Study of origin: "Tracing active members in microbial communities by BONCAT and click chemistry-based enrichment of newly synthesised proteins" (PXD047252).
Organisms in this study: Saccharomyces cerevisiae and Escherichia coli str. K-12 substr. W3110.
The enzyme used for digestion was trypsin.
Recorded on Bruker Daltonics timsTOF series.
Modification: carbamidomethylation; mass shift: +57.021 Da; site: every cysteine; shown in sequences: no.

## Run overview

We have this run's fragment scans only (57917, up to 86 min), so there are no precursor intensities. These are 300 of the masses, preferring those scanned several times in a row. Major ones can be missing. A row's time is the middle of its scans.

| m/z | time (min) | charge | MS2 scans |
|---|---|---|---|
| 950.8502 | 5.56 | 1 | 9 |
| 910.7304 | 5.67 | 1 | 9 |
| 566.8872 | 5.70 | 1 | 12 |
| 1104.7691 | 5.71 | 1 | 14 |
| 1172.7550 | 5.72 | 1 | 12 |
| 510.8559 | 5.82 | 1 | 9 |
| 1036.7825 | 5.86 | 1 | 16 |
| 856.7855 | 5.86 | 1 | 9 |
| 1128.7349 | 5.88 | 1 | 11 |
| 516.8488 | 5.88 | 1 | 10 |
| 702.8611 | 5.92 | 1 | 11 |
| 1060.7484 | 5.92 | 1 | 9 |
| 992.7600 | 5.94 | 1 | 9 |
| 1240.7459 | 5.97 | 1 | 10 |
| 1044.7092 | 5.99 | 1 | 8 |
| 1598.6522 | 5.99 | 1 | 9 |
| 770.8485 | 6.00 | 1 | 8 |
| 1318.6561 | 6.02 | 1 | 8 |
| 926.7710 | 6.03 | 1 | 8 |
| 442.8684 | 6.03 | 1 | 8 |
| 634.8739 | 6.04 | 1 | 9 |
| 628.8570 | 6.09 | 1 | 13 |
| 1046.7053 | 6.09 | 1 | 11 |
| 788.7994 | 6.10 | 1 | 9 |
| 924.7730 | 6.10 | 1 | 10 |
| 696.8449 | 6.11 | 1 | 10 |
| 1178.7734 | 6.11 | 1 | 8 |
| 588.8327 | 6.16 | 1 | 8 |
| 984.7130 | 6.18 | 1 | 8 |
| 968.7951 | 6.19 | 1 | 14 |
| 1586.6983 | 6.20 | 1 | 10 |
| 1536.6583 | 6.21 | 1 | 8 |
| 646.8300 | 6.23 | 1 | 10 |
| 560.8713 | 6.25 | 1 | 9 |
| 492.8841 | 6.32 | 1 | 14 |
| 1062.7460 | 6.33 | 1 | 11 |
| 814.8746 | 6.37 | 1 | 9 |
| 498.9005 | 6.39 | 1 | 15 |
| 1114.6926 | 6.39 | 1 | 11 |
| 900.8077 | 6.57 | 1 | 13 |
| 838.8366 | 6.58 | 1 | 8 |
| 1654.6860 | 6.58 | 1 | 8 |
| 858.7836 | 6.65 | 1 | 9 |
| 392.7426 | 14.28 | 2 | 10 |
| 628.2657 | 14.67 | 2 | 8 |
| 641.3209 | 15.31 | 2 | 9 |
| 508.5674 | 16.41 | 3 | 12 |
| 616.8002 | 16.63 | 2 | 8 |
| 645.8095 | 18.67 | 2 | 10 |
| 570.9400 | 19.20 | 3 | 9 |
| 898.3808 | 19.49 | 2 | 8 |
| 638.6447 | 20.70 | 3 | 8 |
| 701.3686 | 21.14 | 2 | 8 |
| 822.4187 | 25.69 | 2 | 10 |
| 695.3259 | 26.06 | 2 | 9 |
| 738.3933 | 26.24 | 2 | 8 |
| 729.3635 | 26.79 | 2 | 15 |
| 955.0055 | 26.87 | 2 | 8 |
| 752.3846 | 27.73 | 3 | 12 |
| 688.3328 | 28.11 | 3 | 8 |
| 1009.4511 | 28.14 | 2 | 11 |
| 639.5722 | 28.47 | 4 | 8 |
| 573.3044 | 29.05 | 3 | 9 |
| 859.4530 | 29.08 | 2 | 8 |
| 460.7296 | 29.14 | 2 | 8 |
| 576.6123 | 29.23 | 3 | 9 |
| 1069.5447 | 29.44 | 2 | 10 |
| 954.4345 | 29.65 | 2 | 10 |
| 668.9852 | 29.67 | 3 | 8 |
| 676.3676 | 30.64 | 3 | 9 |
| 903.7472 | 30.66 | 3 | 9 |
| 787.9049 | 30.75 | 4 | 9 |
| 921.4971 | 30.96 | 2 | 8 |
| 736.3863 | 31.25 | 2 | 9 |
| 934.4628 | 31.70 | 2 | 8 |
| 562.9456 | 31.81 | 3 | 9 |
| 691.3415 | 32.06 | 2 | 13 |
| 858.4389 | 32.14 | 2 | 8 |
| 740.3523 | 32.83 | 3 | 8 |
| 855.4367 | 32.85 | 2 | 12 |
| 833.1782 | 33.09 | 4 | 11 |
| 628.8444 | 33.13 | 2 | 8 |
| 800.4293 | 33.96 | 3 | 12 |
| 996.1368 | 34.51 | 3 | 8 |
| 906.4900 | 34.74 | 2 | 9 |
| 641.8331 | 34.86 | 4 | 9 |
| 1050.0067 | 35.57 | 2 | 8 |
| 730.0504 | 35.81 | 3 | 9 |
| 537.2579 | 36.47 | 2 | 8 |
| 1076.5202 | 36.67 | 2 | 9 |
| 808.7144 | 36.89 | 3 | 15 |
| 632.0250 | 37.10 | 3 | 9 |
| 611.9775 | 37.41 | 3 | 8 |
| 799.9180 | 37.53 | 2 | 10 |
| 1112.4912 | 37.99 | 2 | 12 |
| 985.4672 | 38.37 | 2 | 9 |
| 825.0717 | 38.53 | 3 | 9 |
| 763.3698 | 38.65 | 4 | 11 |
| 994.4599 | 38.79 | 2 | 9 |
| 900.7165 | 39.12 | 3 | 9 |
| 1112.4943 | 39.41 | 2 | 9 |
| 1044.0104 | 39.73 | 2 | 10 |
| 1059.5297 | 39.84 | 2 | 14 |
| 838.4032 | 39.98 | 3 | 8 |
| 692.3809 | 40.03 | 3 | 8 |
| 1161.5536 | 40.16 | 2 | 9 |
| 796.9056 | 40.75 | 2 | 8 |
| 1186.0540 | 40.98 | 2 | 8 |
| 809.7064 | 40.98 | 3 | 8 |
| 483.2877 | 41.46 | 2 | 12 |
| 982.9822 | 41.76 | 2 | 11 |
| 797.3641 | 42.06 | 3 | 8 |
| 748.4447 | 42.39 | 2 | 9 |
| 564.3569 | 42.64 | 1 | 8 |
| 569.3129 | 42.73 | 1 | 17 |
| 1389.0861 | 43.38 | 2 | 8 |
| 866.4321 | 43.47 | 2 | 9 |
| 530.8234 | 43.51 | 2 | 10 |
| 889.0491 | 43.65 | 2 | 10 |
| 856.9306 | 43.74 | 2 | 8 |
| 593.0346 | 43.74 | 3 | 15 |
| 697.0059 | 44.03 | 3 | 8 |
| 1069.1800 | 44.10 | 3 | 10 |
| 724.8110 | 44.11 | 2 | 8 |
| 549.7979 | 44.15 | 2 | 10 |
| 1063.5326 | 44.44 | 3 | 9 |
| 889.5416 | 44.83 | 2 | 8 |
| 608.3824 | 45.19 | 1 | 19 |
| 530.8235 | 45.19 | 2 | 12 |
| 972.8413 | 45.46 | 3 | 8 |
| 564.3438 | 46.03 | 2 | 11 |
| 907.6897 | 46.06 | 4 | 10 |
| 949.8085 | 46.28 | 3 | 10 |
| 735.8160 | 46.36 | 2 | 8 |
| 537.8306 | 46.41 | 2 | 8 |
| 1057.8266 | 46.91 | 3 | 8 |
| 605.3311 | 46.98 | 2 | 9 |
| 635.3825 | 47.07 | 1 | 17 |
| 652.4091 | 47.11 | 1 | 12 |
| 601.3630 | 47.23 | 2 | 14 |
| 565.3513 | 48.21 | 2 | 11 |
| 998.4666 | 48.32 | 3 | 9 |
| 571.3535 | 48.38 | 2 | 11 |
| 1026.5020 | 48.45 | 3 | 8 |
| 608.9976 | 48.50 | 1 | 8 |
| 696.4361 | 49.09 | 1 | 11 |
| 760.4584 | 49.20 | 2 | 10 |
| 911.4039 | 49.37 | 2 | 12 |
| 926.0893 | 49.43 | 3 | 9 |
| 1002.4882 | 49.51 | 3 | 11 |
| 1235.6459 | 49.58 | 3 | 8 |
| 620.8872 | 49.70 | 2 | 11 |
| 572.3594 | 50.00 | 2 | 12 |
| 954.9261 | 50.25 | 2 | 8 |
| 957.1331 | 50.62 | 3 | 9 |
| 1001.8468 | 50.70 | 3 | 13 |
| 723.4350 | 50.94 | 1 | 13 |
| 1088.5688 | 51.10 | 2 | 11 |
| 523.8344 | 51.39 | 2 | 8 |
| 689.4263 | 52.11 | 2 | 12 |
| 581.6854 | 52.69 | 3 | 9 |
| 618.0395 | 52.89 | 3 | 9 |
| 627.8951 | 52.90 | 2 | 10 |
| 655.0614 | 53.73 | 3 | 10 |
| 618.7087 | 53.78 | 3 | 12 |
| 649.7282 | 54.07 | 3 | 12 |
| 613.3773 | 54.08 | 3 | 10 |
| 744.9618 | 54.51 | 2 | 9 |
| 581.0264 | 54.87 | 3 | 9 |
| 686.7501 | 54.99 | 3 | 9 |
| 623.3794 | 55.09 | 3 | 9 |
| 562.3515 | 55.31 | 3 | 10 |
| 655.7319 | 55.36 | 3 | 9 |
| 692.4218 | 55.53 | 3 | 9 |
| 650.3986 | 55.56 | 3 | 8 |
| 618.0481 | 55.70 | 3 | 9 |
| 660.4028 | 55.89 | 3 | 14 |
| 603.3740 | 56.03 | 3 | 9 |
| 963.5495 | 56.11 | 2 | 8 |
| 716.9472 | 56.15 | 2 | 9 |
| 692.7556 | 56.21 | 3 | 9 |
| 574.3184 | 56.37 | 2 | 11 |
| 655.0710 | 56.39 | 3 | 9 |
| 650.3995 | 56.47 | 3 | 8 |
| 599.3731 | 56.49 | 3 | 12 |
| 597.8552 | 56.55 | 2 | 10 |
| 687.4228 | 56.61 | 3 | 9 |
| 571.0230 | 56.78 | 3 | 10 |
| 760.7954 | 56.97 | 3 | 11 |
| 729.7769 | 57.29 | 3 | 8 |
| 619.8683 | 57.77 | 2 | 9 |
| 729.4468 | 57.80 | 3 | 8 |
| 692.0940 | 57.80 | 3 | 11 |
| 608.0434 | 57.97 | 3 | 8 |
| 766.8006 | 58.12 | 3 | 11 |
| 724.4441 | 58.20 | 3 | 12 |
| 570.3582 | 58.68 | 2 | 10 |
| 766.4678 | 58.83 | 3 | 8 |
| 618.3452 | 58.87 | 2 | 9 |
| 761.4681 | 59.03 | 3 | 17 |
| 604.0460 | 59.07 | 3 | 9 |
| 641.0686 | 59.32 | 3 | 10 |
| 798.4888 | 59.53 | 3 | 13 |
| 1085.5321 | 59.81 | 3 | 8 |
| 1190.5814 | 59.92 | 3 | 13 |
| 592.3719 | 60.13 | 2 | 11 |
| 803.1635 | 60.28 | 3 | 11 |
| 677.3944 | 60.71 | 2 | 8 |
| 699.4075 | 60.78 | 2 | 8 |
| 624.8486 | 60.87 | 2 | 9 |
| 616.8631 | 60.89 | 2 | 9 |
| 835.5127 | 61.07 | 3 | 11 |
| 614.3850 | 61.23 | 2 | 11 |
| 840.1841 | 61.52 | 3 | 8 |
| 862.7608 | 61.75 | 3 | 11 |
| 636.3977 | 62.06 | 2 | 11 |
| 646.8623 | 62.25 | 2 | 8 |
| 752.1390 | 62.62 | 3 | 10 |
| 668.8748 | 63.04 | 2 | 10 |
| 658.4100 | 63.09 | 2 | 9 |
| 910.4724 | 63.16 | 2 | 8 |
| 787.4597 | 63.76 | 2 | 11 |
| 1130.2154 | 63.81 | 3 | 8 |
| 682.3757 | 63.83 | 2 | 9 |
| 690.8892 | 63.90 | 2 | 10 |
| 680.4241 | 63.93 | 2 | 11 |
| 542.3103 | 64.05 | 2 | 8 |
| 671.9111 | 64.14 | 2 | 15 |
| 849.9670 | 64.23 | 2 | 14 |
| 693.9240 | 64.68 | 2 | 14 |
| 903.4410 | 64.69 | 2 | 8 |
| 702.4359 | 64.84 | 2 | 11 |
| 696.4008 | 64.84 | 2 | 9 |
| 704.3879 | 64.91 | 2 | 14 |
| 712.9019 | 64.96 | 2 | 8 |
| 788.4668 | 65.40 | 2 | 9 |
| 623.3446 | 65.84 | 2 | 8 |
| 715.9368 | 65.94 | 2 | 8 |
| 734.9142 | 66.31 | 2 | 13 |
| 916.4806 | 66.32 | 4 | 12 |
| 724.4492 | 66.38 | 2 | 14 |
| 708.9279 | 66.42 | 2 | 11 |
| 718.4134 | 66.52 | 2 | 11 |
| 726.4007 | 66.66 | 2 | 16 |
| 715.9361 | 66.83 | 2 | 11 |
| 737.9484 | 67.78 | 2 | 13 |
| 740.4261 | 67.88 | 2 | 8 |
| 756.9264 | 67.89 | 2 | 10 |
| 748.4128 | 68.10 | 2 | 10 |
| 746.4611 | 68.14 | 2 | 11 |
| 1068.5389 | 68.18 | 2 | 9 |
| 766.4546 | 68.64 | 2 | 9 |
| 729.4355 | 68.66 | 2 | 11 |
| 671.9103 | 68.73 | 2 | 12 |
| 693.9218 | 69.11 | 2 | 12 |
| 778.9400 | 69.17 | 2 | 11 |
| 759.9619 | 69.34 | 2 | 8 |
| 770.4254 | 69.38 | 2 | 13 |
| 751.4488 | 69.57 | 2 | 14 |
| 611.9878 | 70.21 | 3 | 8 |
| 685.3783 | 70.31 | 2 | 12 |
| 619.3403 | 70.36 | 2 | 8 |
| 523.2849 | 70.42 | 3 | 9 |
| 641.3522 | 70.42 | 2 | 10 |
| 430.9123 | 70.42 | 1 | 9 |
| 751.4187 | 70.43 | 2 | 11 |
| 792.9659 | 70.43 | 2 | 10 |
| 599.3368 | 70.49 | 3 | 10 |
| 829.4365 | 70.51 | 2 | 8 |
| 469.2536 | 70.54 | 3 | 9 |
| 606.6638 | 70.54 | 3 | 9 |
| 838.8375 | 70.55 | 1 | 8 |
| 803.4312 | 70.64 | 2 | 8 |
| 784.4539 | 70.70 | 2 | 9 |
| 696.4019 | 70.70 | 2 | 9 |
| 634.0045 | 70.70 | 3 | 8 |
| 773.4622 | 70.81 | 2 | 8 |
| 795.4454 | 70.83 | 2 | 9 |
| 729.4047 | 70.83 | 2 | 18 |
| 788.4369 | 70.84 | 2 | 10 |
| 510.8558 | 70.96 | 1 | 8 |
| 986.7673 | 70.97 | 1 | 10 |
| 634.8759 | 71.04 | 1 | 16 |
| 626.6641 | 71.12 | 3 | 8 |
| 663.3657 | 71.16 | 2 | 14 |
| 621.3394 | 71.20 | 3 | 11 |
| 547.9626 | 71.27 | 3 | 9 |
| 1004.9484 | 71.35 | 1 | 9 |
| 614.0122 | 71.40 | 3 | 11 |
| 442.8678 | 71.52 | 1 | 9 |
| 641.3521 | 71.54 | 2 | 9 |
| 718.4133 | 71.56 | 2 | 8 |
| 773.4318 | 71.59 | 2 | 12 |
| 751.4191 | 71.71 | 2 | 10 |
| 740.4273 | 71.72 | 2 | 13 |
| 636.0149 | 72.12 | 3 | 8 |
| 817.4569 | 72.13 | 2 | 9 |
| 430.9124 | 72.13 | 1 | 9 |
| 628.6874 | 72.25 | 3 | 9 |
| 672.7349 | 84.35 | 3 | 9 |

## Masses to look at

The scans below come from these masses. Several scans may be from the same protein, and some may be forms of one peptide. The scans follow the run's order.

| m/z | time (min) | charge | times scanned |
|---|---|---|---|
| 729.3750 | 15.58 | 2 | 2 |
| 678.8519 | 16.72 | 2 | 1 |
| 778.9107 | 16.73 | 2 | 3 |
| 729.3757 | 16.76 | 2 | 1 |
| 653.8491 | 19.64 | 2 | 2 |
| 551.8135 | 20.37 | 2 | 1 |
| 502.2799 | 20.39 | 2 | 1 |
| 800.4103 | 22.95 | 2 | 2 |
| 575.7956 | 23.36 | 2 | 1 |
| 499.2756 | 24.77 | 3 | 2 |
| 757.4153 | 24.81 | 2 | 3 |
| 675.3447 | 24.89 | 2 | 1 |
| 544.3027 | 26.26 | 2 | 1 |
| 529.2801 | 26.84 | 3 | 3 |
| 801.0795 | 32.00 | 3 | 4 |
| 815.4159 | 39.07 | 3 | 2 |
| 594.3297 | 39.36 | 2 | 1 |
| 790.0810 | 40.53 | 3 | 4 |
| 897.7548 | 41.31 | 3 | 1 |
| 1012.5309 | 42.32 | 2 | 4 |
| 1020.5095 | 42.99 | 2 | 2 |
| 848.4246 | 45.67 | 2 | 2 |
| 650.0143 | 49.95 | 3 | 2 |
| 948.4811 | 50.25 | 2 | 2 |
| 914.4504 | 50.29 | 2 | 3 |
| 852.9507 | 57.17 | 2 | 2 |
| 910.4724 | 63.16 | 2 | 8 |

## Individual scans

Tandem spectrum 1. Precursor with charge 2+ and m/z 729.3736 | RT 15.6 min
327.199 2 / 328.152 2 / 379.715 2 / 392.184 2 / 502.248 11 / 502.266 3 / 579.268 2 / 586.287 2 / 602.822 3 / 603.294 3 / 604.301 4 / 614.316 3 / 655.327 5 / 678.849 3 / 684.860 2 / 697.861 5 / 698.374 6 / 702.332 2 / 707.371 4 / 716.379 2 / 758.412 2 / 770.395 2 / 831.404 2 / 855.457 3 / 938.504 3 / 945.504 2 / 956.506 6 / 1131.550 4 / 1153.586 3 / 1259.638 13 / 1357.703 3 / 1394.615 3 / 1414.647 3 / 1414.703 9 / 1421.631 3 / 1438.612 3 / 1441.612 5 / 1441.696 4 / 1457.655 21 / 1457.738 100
Leading candidate: TPKGETQLTPEEK (0.99)
Ion assignments:
327.199 b(3)
502.248 y(4)
603.294 y(5)
614.316 b(6)
678.849 y(12)^2
698.374 y(6)-H2O
716.379 y(6)
855.457 b(8)
938.504 b(9)-H2O
956.506 b(9)
1131.550 y(10)
1259.638 y(11)
1457.738 precursor

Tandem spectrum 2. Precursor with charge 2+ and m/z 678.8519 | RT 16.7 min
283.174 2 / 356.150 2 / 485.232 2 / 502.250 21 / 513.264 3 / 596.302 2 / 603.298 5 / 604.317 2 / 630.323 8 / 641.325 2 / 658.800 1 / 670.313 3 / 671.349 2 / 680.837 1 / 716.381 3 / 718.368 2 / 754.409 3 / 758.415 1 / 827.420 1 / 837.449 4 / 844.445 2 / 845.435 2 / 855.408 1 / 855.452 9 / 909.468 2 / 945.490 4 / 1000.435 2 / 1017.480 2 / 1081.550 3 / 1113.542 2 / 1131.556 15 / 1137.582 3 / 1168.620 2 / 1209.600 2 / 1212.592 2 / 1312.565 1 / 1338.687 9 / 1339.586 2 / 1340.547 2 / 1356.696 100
Relative to scan 1, this peptide measures about 101.04 Da lighter. Recurring here: scan 1's y(4), y(5), y(6) and y(10). Moved by the same mass: that scan's b(6) to 513.264 (b(5) here), b(8) to 754.409 (b(7) here), b(9) to 855.452 (b(8) here).
Leading candidate: PKGETQLTPEEK (0.99)
Ion assignments:
283.174 b(3)
485.232 y(4)-NH3
502.250 y(4)
513.264 b(5)
603.298 y(5)
630.323 y(11)^2
641.325 b(6)
716.381 y(6)
754.409 b(7)
827.420 y(7)-NH3
837.449 b(8)-H2O
844.445 y(7)
855.452 b(8)
945.490 y(8)
1081.550 b(10)
1113.542 y(10)-H2O
1131.556 y(10)
1356.696 precursor

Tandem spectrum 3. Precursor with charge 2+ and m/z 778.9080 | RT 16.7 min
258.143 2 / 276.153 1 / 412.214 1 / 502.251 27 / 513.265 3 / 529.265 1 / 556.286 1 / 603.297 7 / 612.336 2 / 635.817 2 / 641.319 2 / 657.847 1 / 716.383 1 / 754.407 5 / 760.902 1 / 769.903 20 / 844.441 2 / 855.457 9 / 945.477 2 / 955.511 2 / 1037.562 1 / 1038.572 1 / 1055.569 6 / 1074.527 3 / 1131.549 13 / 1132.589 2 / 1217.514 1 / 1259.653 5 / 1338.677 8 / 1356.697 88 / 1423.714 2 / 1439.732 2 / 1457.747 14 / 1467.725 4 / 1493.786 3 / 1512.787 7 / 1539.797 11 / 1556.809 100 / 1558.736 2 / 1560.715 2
Against scan 1, the neutral mass is about 99.07 Da heavier. The peaks in common include that scan's y(4), y(5), y(6), y(10) and y(11). Shifted by that mass: that scan's b(9) to 1055.569 (b(10) here).
Leading candidate: VTPKGETQLTPEEK (0.99)
Ion assignments:
258.143 y(2)-H2O
276.153 y(2)
412.214 b(8)-H2O^2
502.251 y(4)
513.265 internal PKGET
603.297 y(5)
612.336 b(6)
716.383 y(6)
769.903 precursor-H2O^2
844.441 y(7)
945.477 y(8)
1037.562 b(10)-H2O
1038.572 b(10)-H2O 13C
1055.569 b(10)
1074.527 y(9)
1131.549 y(10)
1259.653 y(11)
1338.677 y(12)-H2O
1356.697 y(12)
1439.732 y(13)-H2O
1457.747 y(13)
1556.809 precursor

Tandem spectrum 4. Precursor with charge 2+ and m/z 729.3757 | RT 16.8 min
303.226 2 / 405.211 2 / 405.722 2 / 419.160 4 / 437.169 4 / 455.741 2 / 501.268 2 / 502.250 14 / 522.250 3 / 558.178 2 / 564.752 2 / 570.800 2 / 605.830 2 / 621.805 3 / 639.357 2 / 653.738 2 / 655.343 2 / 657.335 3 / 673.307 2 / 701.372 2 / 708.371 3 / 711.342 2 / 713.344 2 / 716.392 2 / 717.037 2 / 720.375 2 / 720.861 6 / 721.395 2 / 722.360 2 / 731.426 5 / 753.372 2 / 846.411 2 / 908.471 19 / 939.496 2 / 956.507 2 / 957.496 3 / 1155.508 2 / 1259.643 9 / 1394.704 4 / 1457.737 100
Leading candidate: TPKGETQLTPEEK (0.45)
Ion assignments:
502.250 y(4)
621.805 y(11)-NH3^2
716.392 y(6)
720.375 precursor-H2O^2
720.861 precursor-NH3^2
939.496 b(9)-NH3
956.507 b(9)
1259.643 y(11)

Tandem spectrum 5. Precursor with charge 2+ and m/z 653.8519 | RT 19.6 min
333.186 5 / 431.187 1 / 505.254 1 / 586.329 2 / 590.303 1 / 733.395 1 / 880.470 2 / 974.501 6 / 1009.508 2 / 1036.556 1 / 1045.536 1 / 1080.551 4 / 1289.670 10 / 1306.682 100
Leading candidate: RGGVVQYVDASR (0.90)
Ion assignments:
333.186 y(3)
431.187 y(4)-NH3
974.501 b(9)
1036.556 y(9)
1045.536 b(10)
1306.682 precursor
Looks chimeric with: KVAEFFGKEPR, charge 2, m/z 654.36; its peaks: y(5) 586.329, y(6) 733.395, y(7) 880.470, y(8) 1009.508, y(9) 1080.551

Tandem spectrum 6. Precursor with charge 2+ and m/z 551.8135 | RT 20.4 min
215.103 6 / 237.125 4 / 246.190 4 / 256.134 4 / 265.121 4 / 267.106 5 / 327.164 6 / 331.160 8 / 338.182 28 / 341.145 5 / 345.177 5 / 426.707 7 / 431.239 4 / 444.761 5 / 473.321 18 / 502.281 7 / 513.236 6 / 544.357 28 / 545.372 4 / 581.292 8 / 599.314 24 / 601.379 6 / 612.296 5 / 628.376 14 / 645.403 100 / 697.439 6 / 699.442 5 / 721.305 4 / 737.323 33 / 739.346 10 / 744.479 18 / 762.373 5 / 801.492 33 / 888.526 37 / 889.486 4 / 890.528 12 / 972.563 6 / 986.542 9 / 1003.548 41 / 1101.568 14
Leading candidate: VDSGVTAVAKR (0.99)
Ion assignments:
215.103 b(2)
341.145 b(4)-H2O
345.177 internal SGVT
444.761 y(9)^2
473.321 y(4)
502.281 y(10)^2
544.357 y(5)
612.296 b(7)-H2O
628.376 y(6)-NH3
645.403 y(6)
744.479 y(7)
801.492 y(8)
888.526 y(9)
986.542 y(10)-NH3
1003.548 y(10)

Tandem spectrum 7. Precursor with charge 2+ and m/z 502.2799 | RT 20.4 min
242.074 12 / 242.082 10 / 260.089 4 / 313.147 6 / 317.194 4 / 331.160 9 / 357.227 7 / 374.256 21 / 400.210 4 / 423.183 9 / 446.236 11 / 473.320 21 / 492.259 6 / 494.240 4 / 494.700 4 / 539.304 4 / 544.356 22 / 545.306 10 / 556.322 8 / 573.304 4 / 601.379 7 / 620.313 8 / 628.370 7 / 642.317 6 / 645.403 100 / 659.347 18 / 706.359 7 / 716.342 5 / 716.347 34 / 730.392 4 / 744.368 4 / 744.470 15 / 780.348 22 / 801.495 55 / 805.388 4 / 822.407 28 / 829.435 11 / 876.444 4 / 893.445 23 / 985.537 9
Compared with scan 6, the neutral mass is about 99.07 Da lighter. The peaks in common include that scan's y(4), y(5), y(6), y(7) and y(8).
Leading candidate: DSGVTAVAKR (0.99)
Ion assignments:
242.074 b(3)-H2O
260.089 b(3)
357.227 y(3)-NH3
374.256 y(3)
473.320 y(4)
544.356 y(5)
628.370 y(6)-NH3
645.403 y(6)
744.470 y(7)
801.495 y(8)
829.435 b(9)

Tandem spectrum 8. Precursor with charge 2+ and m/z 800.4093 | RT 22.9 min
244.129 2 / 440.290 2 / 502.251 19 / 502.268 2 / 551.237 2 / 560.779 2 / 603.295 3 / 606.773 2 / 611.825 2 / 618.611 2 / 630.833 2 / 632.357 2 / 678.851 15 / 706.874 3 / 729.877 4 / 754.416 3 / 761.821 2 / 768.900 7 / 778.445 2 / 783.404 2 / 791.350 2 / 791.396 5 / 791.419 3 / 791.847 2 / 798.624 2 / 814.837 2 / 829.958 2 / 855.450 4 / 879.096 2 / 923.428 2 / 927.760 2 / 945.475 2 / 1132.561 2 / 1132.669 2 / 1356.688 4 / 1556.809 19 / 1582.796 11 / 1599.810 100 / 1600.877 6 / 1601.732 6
Leading candidate: (+43.01)-VTPKGETQLTPEEK (0.40)
Ion assignments:
244.129 b(2)
502.251 y(4)
603.295 y(5)
678.851 y(12)^2
791.419 precursor-H2O^2
945.475 y(8)
1356.688 y(12)
1599.810 precursor

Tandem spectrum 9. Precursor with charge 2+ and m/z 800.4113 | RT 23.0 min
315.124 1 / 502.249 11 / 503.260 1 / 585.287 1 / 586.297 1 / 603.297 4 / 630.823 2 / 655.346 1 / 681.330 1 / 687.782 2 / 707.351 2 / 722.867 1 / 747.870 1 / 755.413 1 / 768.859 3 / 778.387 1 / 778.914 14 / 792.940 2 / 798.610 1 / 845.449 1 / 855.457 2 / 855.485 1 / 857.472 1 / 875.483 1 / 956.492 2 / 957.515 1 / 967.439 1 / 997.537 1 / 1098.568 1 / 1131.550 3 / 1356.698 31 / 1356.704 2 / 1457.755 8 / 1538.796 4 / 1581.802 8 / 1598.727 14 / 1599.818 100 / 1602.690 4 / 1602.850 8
Leading candidate: (+43.01)-VTPKGETQLTPEEK (0.40)
Ion assignments:
502.249 y(4)
585.287 y(5)-H2O
603.297 y(5)
655.346 b(6)
997.537 b(9)
1098.568 b(10)
1131.550 y(10)
1356.698 y(12)
1457.755 y(13)
1599.818 precursor

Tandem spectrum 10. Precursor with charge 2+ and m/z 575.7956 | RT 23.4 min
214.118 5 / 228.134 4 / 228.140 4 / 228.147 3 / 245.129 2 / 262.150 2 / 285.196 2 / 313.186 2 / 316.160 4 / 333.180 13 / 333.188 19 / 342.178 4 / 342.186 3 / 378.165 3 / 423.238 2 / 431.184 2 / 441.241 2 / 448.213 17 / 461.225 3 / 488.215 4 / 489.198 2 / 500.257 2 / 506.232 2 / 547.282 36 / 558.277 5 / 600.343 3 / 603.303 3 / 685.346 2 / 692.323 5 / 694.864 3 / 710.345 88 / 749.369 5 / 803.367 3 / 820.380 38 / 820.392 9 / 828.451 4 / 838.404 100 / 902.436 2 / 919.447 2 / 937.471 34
Leading candidate: GGVVQYVDASR (0.99)
Ion assignments:
214.118 b(3)
228.134 internal VQ
262.150 y(2)
313.186 b(4)
316.160 y(3)-NH3
333.188 y(3)
378.165 internal YVD
423.238 b(5)-H2O
431.184 y(4)-NH3
441.241 b(5)
448.213 y(4)
547.282 y(5)
710.345 y(6)
820.392 y(7)-H2O
838.404 y(7)
937.471 y(8)

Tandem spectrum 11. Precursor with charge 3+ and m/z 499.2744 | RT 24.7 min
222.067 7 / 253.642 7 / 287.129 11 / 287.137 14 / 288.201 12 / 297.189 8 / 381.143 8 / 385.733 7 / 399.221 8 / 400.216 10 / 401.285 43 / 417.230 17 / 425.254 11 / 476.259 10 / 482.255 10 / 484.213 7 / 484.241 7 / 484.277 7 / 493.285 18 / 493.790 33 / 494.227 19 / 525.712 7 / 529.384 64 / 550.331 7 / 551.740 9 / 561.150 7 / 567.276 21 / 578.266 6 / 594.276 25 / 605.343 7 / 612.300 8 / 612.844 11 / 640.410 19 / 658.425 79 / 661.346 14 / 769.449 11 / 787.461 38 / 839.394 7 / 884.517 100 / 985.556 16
Leading candidate: not identified

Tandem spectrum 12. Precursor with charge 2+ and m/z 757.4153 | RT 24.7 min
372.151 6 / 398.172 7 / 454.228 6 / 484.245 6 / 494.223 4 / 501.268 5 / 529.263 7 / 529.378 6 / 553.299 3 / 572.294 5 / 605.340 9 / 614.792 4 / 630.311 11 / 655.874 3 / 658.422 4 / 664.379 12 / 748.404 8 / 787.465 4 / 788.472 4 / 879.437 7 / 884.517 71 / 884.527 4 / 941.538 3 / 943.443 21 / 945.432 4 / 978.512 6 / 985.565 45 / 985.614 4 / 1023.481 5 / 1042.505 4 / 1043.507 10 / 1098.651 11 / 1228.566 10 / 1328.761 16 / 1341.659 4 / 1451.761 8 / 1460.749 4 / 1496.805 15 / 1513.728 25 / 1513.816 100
Leading candidate: GETQLTPEEKLLR (0.99)
Ion assignments:
501.268 a(5)
529.263 b(5)
529.378 y(4)
605.340 y(10)-NH3^2
630.311 b(6)
655.874 y(11)-NH3^2
658.422 y(5)
664.379 y(11)^2
748.404 precursor-H2O^2
787.465 y(6)
884.517 y(7)
985.565 y(8)
1098.651 y(9)
1513.816 precursor
Looks chimeric with: ATLGEVGNAEHM(+15.99)LR, charge 2, m/z 757.37; its peaks: y(4) 572.294, y(8) 943.443, y(9) 1042.505, y(11) 1228.566, y(12) 1341.659

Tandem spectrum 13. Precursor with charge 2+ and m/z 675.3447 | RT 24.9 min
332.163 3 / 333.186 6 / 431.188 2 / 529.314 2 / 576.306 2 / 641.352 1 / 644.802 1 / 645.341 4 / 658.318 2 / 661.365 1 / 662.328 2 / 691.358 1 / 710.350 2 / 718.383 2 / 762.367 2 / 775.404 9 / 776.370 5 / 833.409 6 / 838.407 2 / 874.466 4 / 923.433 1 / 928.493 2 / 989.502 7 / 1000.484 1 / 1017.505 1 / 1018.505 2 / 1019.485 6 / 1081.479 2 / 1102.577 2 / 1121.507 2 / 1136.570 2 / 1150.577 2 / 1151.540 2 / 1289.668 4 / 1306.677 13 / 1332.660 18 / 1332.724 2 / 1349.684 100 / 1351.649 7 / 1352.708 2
Leading candidate: (+43.01)-RGGVVQYVDASR (0.40)
Ion assignments:
333.186 y(3)
431.188 y(4)-NH3
710.350 y(6)
838.407 y(7)
1000.484 b(9)-NH3
1017.505 b(9)
1018.505 b(9) 13C
1150.577 y(11)
1349.684 precursor

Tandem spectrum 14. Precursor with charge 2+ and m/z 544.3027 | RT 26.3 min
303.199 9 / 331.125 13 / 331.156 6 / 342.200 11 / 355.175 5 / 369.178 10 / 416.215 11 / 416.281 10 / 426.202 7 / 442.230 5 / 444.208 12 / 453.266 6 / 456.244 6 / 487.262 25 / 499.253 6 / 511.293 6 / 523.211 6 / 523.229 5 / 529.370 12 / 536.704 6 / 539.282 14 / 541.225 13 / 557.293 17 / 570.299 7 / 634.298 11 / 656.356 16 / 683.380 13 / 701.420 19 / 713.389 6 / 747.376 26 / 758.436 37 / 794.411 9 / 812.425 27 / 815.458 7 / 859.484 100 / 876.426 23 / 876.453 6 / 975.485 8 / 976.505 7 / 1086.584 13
Leading candidate: EVTGGDILVGK (0.99)
Ion assignments:
303.199 y(3)
331.125 internal TGGD
342.200 internal DIL
369.178 b(4)-H2O
416.215 a(5)
416.281 y(4)
426.202 b(5)-H2O
444.208 b(5)
529.370 y(5)
541.225 b(6)-H2O
701.420 y(7)
758.436 y(8)
859.484 y(9)

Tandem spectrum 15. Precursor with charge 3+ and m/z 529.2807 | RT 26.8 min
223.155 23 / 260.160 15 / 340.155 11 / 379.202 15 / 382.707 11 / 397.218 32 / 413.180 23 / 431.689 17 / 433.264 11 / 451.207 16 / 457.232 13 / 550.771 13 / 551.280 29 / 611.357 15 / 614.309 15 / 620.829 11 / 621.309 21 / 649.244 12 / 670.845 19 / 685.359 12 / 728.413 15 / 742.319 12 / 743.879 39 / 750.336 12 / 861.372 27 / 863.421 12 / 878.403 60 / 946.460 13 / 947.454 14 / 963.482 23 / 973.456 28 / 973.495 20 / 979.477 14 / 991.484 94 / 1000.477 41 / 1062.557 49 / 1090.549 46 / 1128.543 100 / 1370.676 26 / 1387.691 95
Leading candidate: VVQEDRFTTIHIQ (0.80)
Ion assignments:
260.160 y(2)
397.218 y(3)
611.357 y(5)
621.309 y(10)-H2O^2
743.879 y(12)^2
1370.676 y(11)-NH3
1387.691 y(11)

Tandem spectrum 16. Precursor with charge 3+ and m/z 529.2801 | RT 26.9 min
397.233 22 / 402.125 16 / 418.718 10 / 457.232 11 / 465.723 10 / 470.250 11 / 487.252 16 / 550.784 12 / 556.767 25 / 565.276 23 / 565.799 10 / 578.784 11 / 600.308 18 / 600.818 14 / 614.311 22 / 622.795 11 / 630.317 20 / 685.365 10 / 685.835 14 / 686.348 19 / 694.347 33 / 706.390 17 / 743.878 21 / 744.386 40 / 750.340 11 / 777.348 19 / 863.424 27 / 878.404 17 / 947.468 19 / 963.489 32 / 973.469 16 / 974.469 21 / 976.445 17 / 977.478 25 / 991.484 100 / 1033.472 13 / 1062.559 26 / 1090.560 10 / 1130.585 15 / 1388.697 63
Leading candidate: VVQEDRFTTIHIQ (0.85)
Ion assignments:
565.799 y(9)^2
630.317 y(10)^2
685.835 y(11)-NH3^2
694.347 y(11)^2
743.878 y(12)^2
1130.585 y(9)

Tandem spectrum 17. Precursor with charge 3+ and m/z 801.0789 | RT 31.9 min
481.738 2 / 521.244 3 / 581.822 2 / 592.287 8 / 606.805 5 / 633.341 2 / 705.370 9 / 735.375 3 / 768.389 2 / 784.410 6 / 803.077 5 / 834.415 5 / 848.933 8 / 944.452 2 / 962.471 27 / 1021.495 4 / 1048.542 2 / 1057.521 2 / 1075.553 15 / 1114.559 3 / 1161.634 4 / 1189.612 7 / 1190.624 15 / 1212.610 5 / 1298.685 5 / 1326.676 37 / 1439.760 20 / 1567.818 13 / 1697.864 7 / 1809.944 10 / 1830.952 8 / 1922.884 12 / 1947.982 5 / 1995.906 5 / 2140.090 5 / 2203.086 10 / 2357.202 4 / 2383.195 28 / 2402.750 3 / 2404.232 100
Leading candidate: VVQEDRFTTIHIQELACVSR (0.99)
Ion assignments:
481.738 y(8)^2
521.244 y(4)
592.287 y(5)
606.805 y(10)^2
705.370 y(6)
784.410 b(13)^2
834.415 y(7)
848.933 b(14)^2
944.452 y(8)-H2O
962.471 y(8)
1075.553 y(9)
1189.612 b(10)
1212.610 y(10)
1298.685 a(11)
1326.676 b(11)
1439.760 b(12)
1567.818 b(13)
1809.944 b(15)
1830.952 y(15)
2140.090 b(18)
2203.086 y(18)

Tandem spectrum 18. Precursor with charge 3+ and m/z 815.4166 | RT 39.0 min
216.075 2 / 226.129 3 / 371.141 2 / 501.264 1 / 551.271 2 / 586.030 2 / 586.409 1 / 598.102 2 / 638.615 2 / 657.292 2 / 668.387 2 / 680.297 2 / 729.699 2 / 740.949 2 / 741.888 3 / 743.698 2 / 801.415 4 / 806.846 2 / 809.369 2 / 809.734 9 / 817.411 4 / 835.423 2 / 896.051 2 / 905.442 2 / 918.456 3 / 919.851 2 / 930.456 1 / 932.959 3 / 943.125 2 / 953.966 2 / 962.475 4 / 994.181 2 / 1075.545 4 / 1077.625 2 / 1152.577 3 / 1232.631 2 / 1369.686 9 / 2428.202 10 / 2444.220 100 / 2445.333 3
Leading candidate: (+43.01)-VVQEDRFTTIHIQELACVSR (0.30)
Ion assignments:
551.271 b(9)-H2O^2
741.888 b(12)^2
809.734 precursor-NH3^3
918.456 b(15)-NH3^2
962.475 y(8)
1075.545 y(9)
1232.631 b(10)
1369.686 b(11)
2444.220 precursor

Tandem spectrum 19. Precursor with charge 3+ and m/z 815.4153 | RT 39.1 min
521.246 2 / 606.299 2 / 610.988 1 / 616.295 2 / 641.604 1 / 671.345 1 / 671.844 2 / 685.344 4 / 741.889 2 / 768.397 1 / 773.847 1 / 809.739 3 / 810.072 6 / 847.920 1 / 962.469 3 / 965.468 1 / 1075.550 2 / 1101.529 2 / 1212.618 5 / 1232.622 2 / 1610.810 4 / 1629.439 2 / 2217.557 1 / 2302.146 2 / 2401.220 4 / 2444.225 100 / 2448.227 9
Leading candidate: (+43.01)-VVQEDRFTTIHIQELACVSR (0.35)
Ion assignments:
521.246 y(4)
685.344 b(11)^2
741.889 b(12)^2
809.739 precursor-NH3^3
810.072 precursor-NH3^3 13C
962.469 y(8)
1075.550 y(9)
1101.529 b(9)-H2O
1212.618 y(10)
1232.622 b(10)
1610.810 b(13)
2302.146 y(19)
2444.225 precursor

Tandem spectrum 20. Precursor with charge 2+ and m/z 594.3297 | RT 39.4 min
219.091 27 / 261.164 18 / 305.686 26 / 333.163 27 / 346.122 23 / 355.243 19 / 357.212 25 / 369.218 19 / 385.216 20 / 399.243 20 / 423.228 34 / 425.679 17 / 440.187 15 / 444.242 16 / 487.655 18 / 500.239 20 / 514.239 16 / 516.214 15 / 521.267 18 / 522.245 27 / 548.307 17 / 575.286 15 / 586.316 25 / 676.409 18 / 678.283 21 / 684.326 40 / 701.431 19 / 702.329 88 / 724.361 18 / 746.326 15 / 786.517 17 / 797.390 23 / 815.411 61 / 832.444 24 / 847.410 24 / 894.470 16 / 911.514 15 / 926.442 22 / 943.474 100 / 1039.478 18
Leading candidate: KDLSEELQIL (0.98)
Ion assignments:
346.122 internal SEE
357.212 b(3)
444.242 b(4)
684.326 b(6)-H2O
702.329 b(6)
815.411 b(7)
926.442 b(8)-NH3
943.474 b(8)

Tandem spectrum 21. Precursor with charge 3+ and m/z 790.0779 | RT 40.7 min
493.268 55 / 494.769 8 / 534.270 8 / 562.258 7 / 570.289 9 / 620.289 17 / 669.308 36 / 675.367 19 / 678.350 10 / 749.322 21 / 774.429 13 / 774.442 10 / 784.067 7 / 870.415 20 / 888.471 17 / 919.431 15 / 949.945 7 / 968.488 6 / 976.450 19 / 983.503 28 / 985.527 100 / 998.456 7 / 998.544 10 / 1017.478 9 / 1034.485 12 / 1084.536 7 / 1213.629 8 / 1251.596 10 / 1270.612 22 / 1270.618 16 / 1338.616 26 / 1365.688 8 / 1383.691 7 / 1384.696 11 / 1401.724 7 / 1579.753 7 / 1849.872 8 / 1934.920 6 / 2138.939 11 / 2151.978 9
Leading candidate: DTKLGPEEITADIPNVGEAALSK (0.90)
Ion assignments:
493.268 y(10)^2
534.270 b(10)-NH3^2
675.367 y(7)
774.429 y(8)
784.067 precursor-H2O^3
870.415 b(8)
888.471 y(9)
968.488 y(10)-NH3
983.503 b(9)
985.527 y(10)
1084.536 b(10)
1213.629 y(12)
1270.618 b(12)
1365.688 b(13)-H2O
1383.691 b(13)
1384.696 b(13) 13C
Looks chimeric with: TLCVVQEGFPTYGGLEGGAMER, charge 3, m/z 791.04; its peaks: y(7) 749.322, y(9) 919.431, y(10) 976.450, b(9) 1034.485

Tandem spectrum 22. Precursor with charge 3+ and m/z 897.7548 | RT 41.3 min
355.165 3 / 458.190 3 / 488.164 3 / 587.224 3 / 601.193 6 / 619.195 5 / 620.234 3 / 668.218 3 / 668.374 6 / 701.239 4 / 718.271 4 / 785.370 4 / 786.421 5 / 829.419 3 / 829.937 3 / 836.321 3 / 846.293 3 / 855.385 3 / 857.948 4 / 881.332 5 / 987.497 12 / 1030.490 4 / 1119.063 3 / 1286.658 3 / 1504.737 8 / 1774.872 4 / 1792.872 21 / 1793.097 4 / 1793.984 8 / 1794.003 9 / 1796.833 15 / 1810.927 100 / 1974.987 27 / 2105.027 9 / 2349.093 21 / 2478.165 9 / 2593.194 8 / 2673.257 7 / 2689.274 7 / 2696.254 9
Leading candidate: VNEDEMYPGEAGIDIYNLTKYTR (0.90)
Ion assignments:
458.190 b(4)
488.164 internal NEDE
587.224 b(5)
668.374 y(5)
701.239 b(6)-NH3
718.271 b(6)
881.332 b(7)
987.497 y(17)^2
1286.658 y(10)
1810.927 y(16)
2105.027 y(18)
2349.093 y(20)
2478.165 y(21)

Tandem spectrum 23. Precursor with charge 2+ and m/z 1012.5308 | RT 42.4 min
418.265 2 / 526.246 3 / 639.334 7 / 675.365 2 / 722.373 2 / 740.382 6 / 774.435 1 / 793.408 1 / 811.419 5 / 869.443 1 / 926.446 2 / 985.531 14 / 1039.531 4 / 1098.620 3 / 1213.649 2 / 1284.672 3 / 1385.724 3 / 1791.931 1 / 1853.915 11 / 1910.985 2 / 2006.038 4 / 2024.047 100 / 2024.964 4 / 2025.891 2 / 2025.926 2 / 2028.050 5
Relative to scan 21, this peptide measures about 344.16 Da lighter. Shared peaks include that scan's y(7), y(8), y(10) and y(12). Moved by the same mass: that scan's b(8) to 526.246 (b(5) here), b(9) to 639.334 (b(6) here), b(10) to 740.382 (b(7) here), b(12) to 926.446 (b(9) here), b(13) to 1039.531 (b(10) here).
Leading candidate: LGPEEITADIPNVGEAALSK (0.99)
Ion assignments:
418.265 y(4)
526.246 b(5)
639.334 b(6)
675.365 y(7)
722.373 b(7)-H2O
740.382 b(7)
774.435 y(8)
793.408 b(8)-H2O
811.419 b(8)
926.446 b(9)
985.531 y(10)
1039.531 b(10)
1098.620 y(11)
1213.649 y(12)
1284.672 y(13)
1385.724 y(14)
1910.985 y(19)
2024.047 precursor

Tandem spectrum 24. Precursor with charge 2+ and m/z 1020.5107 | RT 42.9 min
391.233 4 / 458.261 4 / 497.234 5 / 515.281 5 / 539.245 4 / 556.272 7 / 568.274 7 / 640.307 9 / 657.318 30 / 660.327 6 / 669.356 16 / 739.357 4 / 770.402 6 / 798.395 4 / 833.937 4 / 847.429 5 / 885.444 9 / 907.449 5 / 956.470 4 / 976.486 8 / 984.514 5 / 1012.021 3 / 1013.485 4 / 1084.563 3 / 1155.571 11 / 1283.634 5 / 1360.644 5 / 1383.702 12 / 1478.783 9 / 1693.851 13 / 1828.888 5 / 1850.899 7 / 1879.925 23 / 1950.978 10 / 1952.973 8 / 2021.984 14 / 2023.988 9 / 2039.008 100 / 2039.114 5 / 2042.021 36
Compared with scan 21, this peptide measures about 328.21 Da lighter. Recurring here: that scan's b(13). Shifted by that mass: scan 21's y(10) to 657.318 (y(7) here), y(12) to 885.444 (y(9) here).
Leading candidate: DTKLGPEEITADIPNVGEAA (0.90)
Ion assignments:
458.261 b(4)
497.234 internal PNVGE
515.281 b(5)
568.274 internal PNVGEA
657.318 y(7)
770.402 y(8)
847.429 b(16)^2
885.444 y(9)
956.470 y(10)
1084.563 b(10)
1155.571 b(11)
1383.702 b(13)
1693.851 b(16)
1879.925 b(18)
1950.978 b(19)

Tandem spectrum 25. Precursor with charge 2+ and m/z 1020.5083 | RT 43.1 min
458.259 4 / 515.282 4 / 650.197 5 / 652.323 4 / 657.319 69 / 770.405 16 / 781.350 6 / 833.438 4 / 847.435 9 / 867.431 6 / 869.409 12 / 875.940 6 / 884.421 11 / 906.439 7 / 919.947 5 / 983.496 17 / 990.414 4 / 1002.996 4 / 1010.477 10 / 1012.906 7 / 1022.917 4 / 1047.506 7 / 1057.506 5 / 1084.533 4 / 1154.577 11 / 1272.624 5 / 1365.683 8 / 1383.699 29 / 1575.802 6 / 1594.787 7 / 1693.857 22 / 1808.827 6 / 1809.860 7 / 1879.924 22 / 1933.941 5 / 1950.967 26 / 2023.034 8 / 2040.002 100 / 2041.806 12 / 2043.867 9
The same precursor as scan 24 and at about the same time. Recurring here: that scan's b(5), b(13), b(16), b(16)^2, b(18), b(19), y(7) and y(8).
Leading candidate: DTKLGPEEITADIPNVGEAA (0.99)
Ion assignments:
458.259 b(4)
515.282 b(5)
657.319 y(7)
770.405 y(8)
847.435 b(16)^2
867.431 y(9)-H2O
875.940 b(17)^2
983.496 b(9)
1057.506 y(11)
1084.533 b(10)
1365.683 b(13)-H2O
1383.699 b(13)
1594.787 b(15)
1693.857 b(16)
1879.924 b(18)
1933.941 b(19)-NH3
1950.967 b(19)
2040.002 precursor

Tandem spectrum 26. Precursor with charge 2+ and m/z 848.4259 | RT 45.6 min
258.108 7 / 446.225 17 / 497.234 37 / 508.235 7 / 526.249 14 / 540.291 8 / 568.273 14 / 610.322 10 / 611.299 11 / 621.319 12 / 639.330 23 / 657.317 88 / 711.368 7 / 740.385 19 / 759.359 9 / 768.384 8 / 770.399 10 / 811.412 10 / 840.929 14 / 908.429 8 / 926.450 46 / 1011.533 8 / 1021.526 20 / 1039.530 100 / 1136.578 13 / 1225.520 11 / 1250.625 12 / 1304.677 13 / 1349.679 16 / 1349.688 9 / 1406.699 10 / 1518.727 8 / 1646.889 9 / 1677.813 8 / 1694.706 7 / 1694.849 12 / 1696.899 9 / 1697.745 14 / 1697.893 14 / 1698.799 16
Against scan 23, this peptide measures about 328.21 Da lighter. Recurring here: that scan's b(5), b(6), b(7), b(8), b(9) and b(10). Shifted by that mass: that scan's y(8) to 446.225 (y(5) here), y(10) to 657.317 (y(7) here), y(11) to 770.399 (y(8) here).
Leading candidate: LGPEEITADIPNVGEAA (0.99)
Ion assignments:
258.108 internal GEA
446.225 y(5)
497.234 internal PNVGE
508.235 b(5)-H2O
526.249 b(5)
568.273 internal PNVGEA
621.319 b(6)-H2O
639.330 b(6)
657.317 y(7)
740.385 b(7)
770.399 y(8)
811.412 b(8)
908.429 b(9)-H2O
926.450 b(9)
1011.533 a(10)
1021.526 b(10)-H2O
1039.530 b(10)
1136.578 b(11)
1250.625 b(12)
1349.688 b(13)
1406.699 b(14)
1518.727 b(15)-NH3

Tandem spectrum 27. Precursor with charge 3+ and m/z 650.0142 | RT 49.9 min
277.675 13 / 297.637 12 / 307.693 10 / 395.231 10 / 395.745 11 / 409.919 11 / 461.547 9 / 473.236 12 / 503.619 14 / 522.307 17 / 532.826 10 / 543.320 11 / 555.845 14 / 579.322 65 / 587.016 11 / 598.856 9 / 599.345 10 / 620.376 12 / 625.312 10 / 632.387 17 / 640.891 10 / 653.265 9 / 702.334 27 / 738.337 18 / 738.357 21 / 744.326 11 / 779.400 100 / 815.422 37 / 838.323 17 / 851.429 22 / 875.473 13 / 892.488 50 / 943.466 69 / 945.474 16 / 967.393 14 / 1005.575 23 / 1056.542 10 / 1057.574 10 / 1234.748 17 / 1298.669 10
Relative to scan 20, this peptide measures about 760.38 Da heavier. The peaks in common include that scan's b(6), b(7) and b(8).
Leading candidate: KDLSEELQILEAGLFSR (0.99)
Ion assignments:
522.307 y(4)
579.322 y(5)
702.334 b(6)
779.400 y(7)
815.422 b(7)
875.473 y(8)-NH3
892.488 y(8)
943.466 b(8)
1005.575 y(9)
1056.542 b(9)
1298.669 b(11)

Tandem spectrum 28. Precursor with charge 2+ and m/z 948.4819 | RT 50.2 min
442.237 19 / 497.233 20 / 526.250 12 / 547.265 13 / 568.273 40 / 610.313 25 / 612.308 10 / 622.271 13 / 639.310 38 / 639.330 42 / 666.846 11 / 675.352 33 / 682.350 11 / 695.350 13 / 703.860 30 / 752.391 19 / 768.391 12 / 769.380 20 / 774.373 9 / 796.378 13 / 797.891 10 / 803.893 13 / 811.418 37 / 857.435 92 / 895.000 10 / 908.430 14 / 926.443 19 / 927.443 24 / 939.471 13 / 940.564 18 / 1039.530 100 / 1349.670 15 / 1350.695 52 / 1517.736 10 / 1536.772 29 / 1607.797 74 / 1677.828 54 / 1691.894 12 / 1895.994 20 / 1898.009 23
Against scan 23, the neutral mass is about 128.10 Da lighter. Shared peaks include scan 23's b(5), b(6), b(8), b(9) and b(10). Moved by the same mass: scan 23's y(7) to 547.265 (y(6) here), y(10) to 857.435 (y(9) here).
Leading candidate: LGPEEITADIPNVGEAALS (0.90)
Ion assignments:
497.233 internal PNVGE
526.250 b(5)
547.265 y(6)
568.273 internal PNVGEA
639.330 b(6)
811.418 b(8)
857.435 y(9)
908.430 b(9)-H2O
926.443 b(9)
939.471 precursor-H2O^2
1039.530 b(10)
1517.736 b(15)-H2O
1677.828 b(17)

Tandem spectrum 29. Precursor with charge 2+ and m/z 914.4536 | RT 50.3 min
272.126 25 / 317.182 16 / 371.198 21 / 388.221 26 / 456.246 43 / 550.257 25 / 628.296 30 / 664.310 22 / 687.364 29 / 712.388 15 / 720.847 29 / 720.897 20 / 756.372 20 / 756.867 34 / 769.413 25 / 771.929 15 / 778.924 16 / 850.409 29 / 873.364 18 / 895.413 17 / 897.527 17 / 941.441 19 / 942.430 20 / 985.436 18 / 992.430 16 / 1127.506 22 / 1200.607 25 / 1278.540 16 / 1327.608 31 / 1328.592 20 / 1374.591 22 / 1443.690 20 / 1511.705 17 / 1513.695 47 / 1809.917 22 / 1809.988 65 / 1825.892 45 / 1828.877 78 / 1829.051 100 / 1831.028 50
Leading candidate: GDVLADGPSTDLGELALGQ (0.90)
Ion assignments:
272.126 b(3)
317.182 y(3)
371.198 y(4)-NH3
388.221 y(4)
456.246 b(5)
628.296 b(7)
687.364 y(7)
895.413 b(10)-H2O
1200.607 y(12)
1327.608 b(14)
1443.690 y(15)
1511.705 b(16)

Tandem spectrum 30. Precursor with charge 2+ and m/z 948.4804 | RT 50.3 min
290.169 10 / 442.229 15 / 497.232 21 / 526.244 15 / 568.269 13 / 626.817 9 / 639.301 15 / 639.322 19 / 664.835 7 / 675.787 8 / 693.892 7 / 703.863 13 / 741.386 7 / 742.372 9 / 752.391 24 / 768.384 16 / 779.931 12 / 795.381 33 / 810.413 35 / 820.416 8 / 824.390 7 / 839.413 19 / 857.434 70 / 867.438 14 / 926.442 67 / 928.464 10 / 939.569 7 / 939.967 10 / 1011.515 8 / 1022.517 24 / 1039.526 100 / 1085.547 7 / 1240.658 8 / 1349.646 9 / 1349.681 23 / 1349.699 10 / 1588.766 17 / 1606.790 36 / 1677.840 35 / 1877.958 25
Same precursor as scan 28 and at about the same time. Shared peaks include that scan's b(5), b(9), b(10), b(17) and y(9).
Leading candidate: LGPEEITADIPNVGEAALS (0.90)
Ion assignments:
290.169 y(3)
497.232 internal PNVGE
526.244 b(5)
568.269 internal PNVGEA
742.372 y(8)-H2O
839.413 y(9)-H2O
857.434 y(9)
926.442 b(9)
939.967 precursor-NH3^2
1039.526 b(10)
1085.547 y(11)
1349.699 b(13)
1588.766 b(16)-H2O
1606.790 b(16)
1677.840 b(17)

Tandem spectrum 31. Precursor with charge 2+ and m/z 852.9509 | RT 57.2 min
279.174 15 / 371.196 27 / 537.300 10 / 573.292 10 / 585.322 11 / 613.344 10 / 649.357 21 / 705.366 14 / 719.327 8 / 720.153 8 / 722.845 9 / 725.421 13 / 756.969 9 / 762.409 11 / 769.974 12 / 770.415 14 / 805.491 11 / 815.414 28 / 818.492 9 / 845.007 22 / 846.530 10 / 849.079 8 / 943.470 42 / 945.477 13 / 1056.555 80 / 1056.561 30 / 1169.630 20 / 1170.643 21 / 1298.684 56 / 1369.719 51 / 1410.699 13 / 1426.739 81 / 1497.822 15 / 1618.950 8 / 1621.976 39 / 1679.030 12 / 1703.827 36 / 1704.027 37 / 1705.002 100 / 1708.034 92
Compared with scan 27, the neutral mass is about 243.13 Da lighter. Recurring here: scan 27's b(7), b(8), b(9) and b(11). Moved by the same mass: that scan's y(8) to 649.357 (y(6) here).
Leading candidate: KDLSEELQILEAGLF (0.99)
Ion assignments:
573.292 b(5)
585.322 b(10)^2
649.357 y(6)
705.366 b(13)-NH3^2
770.415 b(14)^2
815.414 b(7)
943.470 b(8)
1056.555 b(9)
1169.630 b(10)
1170.643 b(10) 13C
1298.684 b(11)
1369.719 b(12)
1426.739 b(13)

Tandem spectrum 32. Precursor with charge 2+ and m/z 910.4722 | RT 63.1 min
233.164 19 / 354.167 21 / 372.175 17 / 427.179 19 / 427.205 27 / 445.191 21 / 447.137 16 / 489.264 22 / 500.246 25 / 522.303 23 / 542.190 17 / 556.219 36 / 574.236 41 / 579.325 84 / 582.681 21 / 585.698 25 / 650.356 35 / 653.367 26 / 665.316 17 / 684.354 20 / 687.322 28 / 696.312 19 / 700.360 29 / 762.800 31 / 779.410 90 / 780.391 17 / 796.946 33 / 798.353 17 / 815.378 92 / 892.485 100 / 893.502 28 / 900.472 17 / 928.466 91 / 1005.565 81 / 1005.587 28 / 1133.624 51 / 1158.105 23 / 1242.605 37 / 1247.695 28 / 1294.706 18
Against scan 27, the neutral mass is about 128.09 Da lighter. Shared peaks include scan 27's y(4), y(5), y(7), y(8) and y(9). Shifted by that mass: that scan's b(6) to 574.236 (b(5) here), b(7) to 687.322 (b(6) here), b(8) to 815.378 (b(7) here), b(9) to 928.466 (b(8) here).
Leading candidate: DLSEELQILEAGLFSR (0.99)
Ion assignments:
354.167 internal EEL-H2O
372.175 internal EEL
427.179 b(4)-H2O
445.191 b(4)
522.303 y(4)
556.219 b(5)-H2O
574.236 b(5)
579.325 y(5)
650.356 y(6)
687.322 b(6)
779.410 y(7)
798.353 b(7)-NH3
815.378 b(7)
892.485 y(8)
900.472 a(8)
928.466 b(8)
1005.565 y(9)
1133.624 y(10)

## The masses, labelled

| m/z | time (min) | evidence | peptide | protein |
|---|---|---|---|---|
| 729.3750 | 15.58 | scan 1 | TPKGETQLTPEEK | rpoB |
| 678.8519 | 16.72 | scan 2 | PKGETQLTPEEK | rpoB |
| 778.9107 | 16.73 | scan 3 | VTPKGETQLTPEEK | rpoB |
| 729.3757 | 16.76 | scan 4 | TPKGETQLTPEEK (only a guess) | rpoB, if the peptide is right |
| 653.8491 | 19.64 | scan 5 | RGGVVQYVDASR | rpoB |
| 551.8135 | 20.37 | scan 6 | VDSGVTAVAKR | rpoB |
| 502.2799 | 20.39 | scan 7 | DSGVTAVAKR | rpoB |
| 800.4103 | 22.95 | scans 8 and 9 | (+43.01)-VTPKGETQLTPEEK (only a guess) | rpoB, if the peptide is right |
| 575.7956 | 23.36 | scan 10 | GGVVQYVDASR | rpoB |
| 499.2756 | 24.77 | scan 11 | unlabelled | - |
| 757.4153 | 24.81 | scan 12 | GETQLTPEEKLLR | rpoB |
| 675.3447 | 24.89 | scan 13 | (+43.01)-RGGVVQYVDASR (only a guess) | rpoB, if the peptide is right |
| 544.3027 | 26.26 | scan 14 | EVTGGDILVGK | rpoB |
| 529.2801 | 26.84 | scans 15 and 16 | VVQEDRFTTIHIQ | rpoB |
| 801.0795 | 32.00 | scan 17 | VVQEDRFTTIHIQELACVSR | rpoB |
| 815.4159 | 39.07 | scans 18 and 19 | (+43.01)-VVQEDRFTTIHIQELACVSR (only a guess) | rpoB, if the peptide is right |
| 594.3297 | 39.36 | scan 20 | KDLSEELQIL | rpoB |
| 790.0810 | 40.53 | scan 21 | DTKLGPEEITADIPNVGEAALSK | rpoB |
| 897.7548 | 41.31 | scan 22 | VNEDEMYPGEAGIDIYNLTKYTR | rpoB |
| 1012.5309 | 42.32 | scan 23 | LGPEEITADIPNVGEAALSK | rpoB |
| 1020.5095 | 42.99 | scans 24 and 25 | DTKLGPEEITADIPNVGEAA | rpoB |
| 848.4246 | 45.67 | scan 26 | LGPEEITADIPNVGEAA | rpoB |
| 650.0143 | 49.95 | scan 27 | KDLSEELQILEAGLFSR | rpoB |
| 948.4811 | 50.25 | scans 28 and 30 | LGPEEITADIPNVGEAALS | rpoB |
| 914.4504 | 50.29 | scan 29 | GDVLADGPSTDLGELALGQ | rpoB |
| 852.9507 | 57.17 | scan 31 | KDLSEELQILEAGLF | rpoB |
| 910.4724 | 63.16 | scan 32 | DLSEELQILEAGLFSR | rpoB |

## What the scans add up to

- Scans 1, 2, 3, 5, 6, 7, 10, 12, 14, 16, 17, 20, 21, 22, 23, 24, 25, 26, 27, 28, 29, 30, 31 and 32: 22 peptides of DNA-directed RNA polymerase subunit beta (rpoB, P0A8V4). These scans cover residues 710-731, 736-758, 780-798, 822-864, 876-903 and 958-974 of its 1342 residues. Scans 4, 8, 9, 13, 15, 18 and 19 may belong here too.